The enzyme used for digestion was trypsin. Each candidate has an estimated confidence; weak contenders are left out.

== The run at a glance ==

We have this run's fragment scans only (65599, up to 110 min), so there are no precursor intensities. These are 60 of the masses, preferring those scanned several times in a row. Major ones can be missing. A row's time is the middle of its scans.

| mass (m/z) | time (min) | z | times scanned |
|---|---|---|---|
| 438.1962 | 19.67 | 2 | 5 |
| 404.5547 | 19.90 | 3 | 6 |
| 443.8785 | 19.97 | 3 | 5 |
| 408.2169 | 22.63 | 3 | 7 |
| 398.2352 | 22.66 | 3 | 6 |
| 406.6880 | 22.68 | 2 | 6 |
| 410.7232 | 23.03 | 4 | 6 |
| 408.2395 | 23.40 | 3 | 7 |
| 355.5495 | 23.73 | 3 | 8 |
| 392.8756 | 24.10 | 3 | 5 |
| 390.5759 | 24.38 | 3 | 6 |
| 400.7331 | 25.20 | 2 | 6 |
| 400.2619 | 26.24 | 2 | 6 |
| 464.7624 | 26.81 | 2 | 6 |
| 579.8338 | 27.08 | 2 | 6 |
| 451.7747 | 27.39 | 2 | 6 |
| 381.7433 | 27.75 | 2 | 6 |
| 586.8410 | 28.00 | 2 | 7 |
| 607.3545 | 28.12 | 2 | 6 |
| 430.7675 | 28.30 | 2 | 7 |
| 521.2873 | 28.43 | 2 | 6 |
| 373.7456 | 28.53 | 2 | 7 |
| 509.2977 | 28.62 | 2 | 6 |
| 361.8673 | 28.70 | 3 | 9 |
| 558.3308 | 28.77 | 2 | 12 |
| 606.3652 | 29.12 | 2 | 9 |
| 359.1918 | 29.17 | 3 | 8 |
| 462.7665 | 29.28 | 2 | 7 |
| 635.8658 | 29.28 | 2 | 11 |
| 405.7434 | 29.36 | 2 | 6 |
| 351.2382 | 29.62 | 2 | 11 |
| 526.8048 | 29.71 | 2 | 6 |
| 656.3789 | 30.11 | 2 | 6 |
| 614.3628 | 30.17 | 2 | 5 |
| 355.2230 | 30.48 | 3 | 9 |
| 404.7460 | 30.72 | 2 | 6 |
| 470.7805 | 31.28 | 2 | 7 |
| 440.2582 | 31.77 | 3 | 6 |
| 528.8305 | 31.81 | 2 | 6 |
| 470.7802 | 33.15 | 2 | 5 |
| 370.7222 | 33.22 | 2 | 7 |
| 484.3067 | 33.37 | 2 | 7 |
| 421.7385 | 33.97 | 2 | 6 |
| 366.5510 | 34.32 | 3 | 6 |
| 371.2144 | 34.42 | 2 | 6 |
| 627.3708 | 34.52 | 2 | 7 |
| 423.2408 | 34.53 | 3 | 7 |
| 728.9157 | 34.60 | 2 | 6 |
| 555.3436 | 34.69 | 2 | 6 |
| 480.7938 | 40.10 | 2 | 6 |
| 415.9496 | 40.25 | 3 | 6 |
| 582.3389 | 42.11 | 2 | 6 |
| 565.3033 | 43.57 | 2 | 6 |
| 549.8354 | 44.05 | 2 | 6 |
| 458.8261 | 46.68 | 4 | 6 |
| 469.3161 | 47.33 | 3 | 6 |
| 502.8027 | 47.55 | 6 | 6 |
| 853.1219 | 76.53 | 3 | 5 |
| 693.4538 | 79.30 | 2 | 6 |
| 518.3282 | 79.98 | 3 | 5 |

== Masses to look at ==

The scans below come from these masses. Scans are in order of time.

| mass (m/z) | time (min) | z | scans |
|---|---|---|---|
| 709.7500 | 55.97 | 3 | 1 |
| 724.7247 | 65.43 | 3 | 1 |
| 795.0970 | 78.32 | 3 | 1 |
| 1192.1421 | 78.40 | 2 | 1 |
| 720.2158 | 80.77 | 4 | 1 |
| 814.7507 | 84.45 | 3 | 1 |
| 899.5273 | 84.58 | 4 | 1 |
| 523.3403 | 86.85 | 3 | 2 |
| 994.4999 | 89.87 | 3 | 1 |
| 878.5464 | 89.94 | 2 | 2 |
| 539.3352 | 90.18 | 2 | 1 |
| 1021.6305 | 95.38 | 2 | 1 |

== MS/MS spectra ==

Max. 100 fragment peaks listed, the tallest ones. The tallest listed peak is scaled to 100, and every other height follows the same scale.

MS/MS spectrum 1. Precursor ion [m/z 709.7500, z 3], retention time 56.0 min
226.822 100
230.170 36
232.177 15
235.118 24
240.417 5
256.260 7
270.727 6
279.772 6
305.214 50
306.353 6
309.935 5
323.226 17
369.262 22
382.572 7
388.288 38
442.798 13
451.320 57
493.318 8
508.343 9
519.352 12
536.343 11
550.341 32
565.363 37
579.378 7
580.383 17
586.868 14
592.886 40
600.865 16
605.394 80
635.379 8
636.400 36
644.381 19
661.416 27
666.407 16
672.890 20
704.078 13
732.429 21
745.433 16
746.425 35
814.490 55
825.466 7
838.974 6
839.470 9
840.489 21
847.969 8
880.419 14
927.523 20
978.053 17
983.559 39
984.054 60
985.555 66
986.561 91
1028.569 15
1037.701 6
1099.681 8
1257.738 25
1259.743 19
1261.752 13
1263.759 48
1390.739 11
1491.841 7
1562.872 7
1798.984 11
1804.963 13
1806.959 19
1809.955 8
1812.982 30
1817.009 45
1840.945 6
Sequence: [+304.2071]-K[+304.2071]FTNTSGFANK[+304.2071]
Confidence: confident
Annotation:
305.214: tag ion
369.262: b1^2
442.798: b2^2
451.320: y1
493.318: b3^2
550.341: b4^2
565.363: y2
600.865: b5^2
635.379: b6-18^2
636.400: y3
644.381: b6^2
672.890: b7^2
704.078: p-17^3
746.425: b8^2
838.974: b10^2
839.470: b10^2 13C
840.489: y5
927.523: y6
1028.569: y7
1099.681: b4
1390.739: y10
1491.841: b8
1562.872: b9

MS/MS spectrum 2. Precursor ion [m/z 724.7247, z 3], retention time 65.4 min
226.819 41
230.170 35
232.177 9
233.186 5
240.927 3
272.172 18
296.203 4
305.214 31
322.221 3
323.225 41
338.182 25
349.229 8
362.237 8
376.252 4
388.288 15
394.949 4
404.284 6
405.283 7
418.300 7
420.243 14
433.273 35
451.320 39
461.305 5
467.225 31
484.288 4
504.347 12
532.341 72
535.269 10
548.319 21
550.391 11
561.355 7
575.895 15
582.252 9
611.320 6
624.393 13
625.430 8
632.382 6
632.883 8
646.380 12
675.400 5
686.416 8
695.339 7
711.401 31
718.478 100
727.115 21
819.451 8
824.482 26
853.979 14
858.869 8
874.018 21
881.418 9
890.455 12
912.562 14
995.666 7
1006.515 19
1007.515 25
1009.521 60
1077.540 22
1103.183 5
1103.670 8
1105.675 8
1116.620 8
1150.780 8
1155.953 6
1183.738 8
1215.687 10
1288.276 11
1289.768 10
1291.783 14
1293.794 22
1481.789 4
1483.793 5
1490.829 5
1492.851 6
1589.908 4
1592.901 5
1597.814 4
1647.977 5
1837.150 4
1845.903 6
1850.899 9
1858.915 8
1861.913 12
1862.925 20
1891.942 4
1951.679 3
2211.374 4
Sequence: [+304.2071]-DDK[+304.2071]QPVWLDEYR
Confidence: probable
Annotation:
305.214: tag ion
338.182: y2
420.243: b1
467.225: y3
484.288: b3^2
535.269: b2
548.319: b4^2
582.252: y4
646.380: b6^2
695.339: y5
819.451: y10^2
881.418: y6
1077.540: y8

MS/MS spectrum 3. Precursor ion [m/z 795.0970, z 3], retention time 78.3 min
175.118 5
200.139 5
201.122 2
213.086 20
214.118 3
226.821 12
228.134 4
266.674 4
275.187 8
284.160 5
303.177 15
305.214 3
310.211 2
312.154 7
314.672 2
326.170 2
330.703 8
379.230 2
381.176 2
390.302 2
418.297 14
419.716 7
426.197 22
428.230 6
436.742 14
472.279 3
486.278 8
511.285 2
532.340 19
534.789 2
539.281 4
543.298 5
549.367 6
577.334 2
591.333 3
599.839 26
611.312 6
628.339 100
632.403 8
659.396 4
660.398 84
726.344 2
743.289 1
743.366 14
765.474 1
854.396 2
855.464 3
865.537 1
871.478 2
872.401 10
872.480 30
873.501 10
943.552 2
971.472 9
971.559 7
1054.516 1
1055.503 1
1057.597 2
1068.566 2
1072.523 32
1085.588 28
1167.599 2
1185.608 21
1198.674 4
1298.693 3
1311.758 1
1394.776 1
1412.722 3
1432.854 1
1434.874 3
Sequence: [+304.2071]-LNQPDVNILTVEDPVEQR
Confidence: confident
Annotation:
175.118: y1
200.139: internal-NI-28
201.122: internal-TV
213.086: internal-PD
214.118: internal-VN
228.134: internal-NI
303.177: y2
305.214: tag ion
312.154: internal-PDV
314.672: y5^2
326.170: internal-PVE
390.302: a1
418.297: b1
426.197: internal-PDVN
532.340: b2
539.281: internal-PDVNI
611.312: y5-17
628.339: y5
632.403: a3
660.398: b3
726.344: y6-17
743.366: y6
854.396: y7-18
872.401: y7
872.480: b5
971.472: y8
1054.516: y9-18
1055.503: y9-17
1057.597: a7
1068.566: b7-17
1072.523: y9
1085.588: b7
1167.599: y10-18
1185.608: y10
1198.674: b8
1298.693: y11
1311.758: b9
1412.722: y12

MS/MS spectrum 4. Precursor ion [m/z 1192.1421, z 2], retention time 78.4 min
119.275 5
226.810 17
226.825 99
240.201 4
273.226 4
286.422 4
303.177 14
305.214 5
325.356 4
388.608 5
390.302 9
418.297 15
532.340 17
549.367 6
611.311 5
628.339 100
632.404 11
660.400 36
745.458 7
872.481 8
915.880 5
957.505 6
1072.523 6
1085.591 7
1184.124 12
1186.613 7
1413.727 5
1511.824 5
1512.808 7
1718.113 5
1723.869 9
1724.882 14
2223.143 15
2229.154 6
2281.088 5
Same neutral mass as scan 3, at another charge and at about the same time. Shared peaks include scan 3's b1, b2, b3, b5, b7, y2, y5 and y9.
Sequence: [+304.2071]-LNQPDVNILTVEDPVEQR
Confidence: probable
Annotation:
303.177: y2
305.214: tag ion
390.302: a1
418.297: b1
532.340: b2
611.311: y5-17
628.339: y5
632.404: a3
660.400: b3
872.481: b5
1072.523: y9
1085.591: b7
1723.869: y15
1724.882: y15 13C

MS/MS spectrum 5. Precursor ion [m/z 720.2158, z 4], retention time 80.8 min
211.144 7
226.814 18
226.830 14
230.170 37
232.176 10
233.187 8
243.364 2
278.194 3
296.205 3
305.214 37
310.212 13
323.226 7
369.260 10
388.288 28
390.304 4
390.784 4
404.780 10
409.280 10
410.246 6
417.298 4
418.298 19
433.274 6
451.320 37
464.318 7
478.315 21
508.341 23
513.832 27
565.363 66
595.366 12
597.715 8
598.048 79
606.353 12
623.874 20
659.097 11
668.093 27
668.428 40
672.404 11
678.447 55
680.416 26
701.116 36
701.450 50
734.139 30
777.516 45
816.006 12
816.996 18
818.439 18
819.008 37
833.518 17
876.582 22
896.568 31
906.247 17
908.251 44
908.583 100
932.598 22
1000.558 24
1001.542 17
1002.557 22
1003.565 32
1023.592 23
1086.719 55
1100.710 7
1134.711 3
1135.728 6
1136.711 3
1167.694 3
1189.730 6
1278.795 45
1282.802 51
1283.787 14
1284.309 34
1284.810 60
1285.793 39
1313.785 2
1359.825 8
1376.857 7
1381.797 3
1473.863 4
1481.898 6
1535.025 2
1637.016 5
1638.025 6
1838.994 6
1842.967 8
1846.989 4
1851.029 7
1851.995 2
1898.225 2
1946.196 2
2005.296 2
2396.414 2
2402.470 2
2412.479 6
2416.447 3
Sequence: [+304.2071]-K[+304.2071]AFAYGLK[+304.2071]PIVVINK[+304.2071]
Confidence: confident
Annotation:
305.214: tag ion
310.212: internal-PIV
369.260: b1^2
404.780: b2^2
409.280: internal-PIVV
451.320: y1
478.315: b3^2
513.832: b4^2
565.363: y2
595.366: b5^2
598.048: b8^3
623.874: b6^2
668.093: b10^3
668.428: b10^3 13C
678.447: y3
680.416: b7^2
701.116: b11^3
701.450: b11^3 13C
734.139: b12^3
777.516: y4
876.582: y5
896.568: b8^2
1086.719: y7
1100.710: b12^2
1189.730: b5
1359.825: b7

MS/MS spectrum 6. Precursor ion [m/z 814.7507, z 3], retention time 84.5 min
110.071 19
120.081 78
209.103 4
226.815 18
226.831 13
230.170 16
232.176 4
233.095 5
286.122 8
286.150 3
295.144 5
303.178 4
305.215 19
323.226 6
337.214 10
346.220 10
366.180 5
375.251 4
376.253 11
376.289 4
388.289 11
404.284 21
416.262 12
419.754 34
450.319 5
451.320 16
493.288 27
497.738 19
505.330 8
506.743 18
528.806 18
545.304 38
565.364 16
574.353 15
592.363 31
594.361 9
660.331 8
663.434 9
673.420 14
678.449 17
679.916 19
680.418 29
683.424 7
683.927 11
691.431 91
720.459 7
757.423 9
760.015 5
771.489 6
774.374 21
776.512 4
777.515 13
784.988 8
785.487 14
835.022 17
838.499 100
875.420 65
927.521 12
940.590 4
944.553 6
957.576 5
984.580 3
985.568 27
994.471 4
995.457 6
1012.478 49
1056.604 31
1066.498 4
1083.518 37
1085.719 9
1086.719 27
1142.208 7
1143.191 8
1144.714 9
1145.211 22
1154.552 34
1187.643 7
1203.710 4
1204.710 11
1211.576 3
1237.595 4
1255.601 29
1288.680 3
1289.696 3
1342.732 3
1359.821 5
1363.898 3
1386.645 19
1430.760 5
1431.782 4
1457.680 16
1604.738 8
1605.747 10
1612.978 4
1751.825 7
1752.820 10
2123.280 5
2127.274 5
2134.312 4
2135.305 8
Sequence: [+304.2071]-VTSVFFAMTAAHTNDELQR
Confidence: confident
Annotation:
110.071: immonium H
120.081: immonium F
209.103: internal-AH
233.095: internal-MT
286.150: y2-17
295.144: internal-FF
303.178: y2
305.215: tag ion
366.180: internal-FFA
376.289: a1
404.284: b1
416.262: y3
497.738: y8-18^2
505.330: b2
506.743: y8^2
545.304: y4
574.353: b3-18
592.363: b3
660.331: y5
663.434: a4
673.420: b4-18
691.431: b4
774.374: y6
838.499: b5
875.420: y7
957.576: a6
985.568: b6
994.471: y8-18
995.457: y8-17
1012.478: y8
1056.604: b7
1066.498: y9-17
1083.518: y9
1154.552: y10
1187.643: b8
1237.595: y11-18
1255.601: y11
1386.645: y12
1430.760: b11
1457.680: y13
1604.738: y14
1605.747: y14 13C
1751.825: y15
1752.820: y15 13C

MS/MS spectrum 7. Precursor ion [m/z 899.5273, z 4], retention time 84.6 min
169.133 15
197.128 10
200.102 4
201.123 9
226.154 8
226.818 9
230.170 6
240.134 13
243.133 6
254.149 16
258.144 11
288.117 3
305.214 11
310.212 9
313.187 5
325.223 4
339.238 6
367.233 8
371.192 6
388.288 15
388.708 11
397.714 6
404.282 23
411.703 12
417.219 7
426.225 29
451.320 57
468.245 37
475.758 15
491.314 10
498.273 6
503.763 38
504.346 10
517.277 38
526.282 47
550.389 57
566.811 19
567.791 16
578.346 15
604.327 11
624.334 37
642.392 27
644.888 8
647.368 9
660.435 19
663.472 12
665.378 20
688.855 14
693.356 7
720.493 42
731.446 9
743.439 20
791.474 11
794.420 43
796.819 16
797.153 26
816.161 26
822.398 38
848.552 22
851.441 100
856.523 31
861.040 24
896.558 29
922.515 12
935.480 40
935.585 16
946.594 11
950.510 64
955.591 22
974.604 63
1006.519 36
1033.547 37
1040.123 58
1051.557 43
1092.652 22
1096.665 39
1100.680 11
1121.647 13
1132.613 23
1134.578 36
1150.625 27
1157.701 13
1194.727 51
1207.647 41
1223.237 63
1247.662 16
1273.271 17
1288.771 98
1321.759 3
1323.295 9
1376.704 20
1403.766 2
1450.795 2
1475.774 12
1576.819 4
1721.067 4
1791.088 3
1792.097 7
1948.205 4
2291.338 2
Sequence: [+304.2071]-VSSSEGVTVGPVLMGVAK[+304.2071]PVHVLTPIASVR
Confidence: confident
Annotation:
169.133: internal-PV-28
197.128: internal-PV
201.123: internal-VT
240.134: internal-GVT-18
254.149: internal-VGP
258.144: internal-GVT
305.214: tag ion
310.212: internal-PVL
313.187: y6-17^2
367.233: internal-GPVL
404.282: b1
491.314: b2
498.273: internal-PVLMG
504.346: internal-AK[+304.2071]
578.346: b3
642.392: y6
644.888: y12^2
647.368: b4-18
660.435: internal-GVAK[+304.2071]
665.378: b4
731.446: y18^3
743.439: y7
794.420: b5
796.819: y20^3
797.153: y20^3 13C
851.441: b6
856.523: y8
861.040: y13^2
896.558: y14^2
922.515: a7
950.510: b7
955.591: y9
974.604: y16^2
1033.547: b8-18
1040.123: y17^2
1051.557: b8
1092.652: y10
1096.665: y18^2
1132.613: b9-18
1150.625: b9
1194.727: y20^2
1207.647: b10
1223.237: y21^2
1288.771: y12
1323.295: y23^2
1403.766: b12
1721.067: y13
1792.097: y14
1948.205: y16

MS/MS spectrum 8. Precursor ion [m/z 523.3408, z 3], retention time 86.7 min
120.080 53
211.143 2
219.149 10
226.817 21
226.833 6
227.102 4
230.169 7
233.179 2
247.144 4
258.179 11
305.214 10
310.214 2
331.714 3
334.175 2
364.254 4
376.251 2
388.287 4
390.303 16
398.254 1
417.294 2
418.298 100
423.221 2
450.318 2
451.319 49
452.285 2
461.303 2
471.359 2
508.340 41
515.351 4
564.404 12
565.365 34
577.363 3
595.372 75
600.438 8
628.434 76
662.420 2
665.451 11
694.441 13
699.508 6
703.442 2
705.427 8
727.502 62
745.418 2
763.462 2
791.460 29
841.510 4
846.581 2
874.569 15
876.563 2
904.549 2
Sequence: [+304.2071]-IPLVFVSGK[+304.2071]
Confidence: confident
Annotation:
120.080: immonium F
211.143: internal-PL
219.149: internal-VF-28
247.144: internal-VF
305.214: tag ion
310.214: internal-PLV
334.175: internal-FVS
390.303: a1
418.298: b1
451.319: y1
508.340: y2
515.351: b2
577.363: y3-18
595.372: y3
600.438: a3
628.434: b3
694.441: y4
699.508: a4
727.502: b4
841.510: y5
846.581: a5
874.569: b5

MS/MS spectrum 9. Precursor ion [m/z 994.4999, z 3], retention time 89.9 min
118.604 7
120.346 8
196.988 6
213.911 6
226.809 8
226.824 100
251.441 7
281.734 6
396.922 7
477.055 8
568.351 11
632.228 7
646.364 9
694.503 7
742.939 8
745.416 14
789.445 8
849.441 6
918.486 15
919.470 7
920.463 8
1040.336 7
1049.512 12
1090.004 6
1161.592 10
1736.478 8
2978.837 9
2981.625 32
Sequence: unidentified

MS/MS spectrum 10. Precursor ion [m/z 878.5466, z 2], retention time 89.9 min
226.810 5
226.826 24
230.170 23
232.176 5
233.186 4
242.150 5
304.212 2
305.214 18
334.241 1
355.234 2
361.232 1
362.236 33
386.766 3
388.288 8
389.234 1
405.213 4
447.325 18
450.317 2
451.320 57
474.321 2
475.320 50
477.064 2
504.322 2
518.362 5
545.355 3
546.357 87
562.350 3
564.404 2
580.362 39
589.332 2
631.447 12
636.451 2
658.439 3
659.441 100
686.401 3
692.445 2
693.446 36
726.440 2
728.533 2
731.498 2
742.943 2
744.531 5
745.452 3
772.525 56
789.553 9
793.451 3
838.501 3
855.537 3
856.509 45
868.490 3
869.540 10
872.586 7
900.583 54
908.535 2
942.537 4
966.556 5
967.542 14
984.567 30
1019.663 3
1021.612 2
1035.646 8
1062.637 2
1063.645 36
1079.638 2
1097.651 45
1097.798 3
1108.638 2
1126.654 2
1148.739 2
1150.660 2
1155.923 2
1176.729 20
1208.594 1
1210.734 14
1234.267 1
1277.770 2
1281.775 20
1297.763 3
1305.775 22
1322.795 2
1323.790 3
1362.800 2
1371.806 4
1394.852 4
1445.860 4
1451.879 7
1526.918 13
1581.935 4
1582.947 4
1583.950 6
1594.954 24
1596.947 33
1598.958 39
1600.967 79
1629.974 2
Sequence: [+304.2071]-GIAILQYLEK[+304.2071]
Confidence: confident
Annotation:
242.150: internal-LQ
305.214: tag ion
334.241: a1
355.234: internal-ILQ
362.236: b1
405.213: internal-LQY
447.325: a2
451.320: y1
475.320: b2
518.362: a3
546.357: b3
562.350: y2-18
580.362: y2
631.447: a4
659.441: b4
693.446: y3
744.531: a5
772.525: b5
838.501: y4-18
856.509: y4
869.540: p-18^2
872.586: a6
900.583: b6
966.556: y5-18
967.542: y5-17
984.567: y5
1035.646: a7
1063.645: b7
1079.638: y6-18
1097.651: y6
1148.739: a8
1176.729: b8
1210.734: y7
1277.770: a9
1281.775: y8
1305.775: b9
1394.852: y9

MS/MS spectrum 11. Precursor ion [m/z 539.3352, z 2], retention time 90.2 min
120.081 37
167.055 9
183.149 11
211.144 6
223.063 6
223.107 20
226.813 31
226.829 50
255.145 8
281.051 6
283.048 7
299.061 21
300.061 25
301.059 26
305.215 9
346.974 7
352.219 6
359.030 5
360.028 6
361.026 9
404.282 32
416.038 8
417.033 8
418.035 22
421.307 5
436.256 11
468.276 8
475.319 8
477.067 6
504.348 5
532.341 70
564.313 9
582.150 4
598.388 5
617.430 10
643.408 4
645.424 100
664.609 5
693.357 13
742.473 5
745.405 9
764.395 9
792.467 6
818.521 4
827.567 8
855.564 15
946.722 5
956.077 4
Sequence: [+304.2071]-VQLPLFG
Confidence: possible
Annotation:
120.081: immonium F
183.149: internal-LP-28
211.144: internal-LP
223.107: y2
305.215: tag ion
404.282: b1
504.348: a2
532.341: b2
617.430: a3
645.424: b3
742.473: b4
827.567: a5
855.564: b5

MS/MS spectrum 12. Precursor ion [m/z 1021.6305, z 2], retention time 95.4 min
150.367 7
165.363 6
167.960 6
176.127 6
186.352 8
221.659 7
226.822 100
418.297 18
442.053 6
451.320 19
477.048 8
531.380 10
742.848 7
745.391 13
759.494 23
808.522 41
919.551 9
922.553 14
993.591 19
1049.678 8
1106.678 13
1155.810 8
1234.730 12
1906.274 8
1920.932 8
Sequence: [+304.2071]-LLLDYAIQPFLK[+304.2071]
Confidence: confident
Annotation:
418.297: b1
451.320: y1
531.380: b2
759.494: b4
808.522: y4
919.551: y5-17
922.553: b5
993.591: b6
1049.678: y6
1106.678: b7
1234.730: b8

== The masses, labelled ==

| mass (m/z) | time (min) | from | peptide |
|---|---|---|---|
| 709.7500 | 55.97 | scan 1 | [+304.2071]-K[+304.2071]FTNTSGFANK[+304.2071] |
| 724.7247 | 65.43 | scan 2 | [+304.2071]-DDK[+304.2071]QPVWLDEYR |
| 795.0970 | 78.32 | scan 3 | [+304.2071]-LNQPDVNILTVEDPVEQR |
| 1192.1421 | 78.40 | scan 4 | [+304.2071]-LNQPDVNILTVEDPVEQR |
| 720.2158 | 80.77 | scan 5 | [+304.2071]-K[+304.2071]AFAYGLK[+304.2071]PIVVINK[+304.2071] |
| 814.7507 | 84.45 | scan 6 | [+304.2071]-VTSVFFAMTAAHTNDELQR |
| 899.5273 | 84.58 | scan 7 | [+304.2071]-VSSSEGVTVGPVLMGVAK[+304.2071]PVHVLTPIASVR |
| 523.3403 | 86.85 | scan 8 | [+304.2071]-IPLVFVSGK[+304.2071] |
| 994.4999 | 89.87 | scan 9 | not assigned |
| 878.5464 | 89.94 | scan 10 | [+304.2071]-GIAILQYLEK[+304.2071] |
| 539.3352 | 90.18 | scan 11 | [+304.2071]-VQLPLFG (uncertain) |
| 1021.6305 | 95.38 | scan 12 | [+304.2071]-LLLDYAIQPFLK[+304.2071] |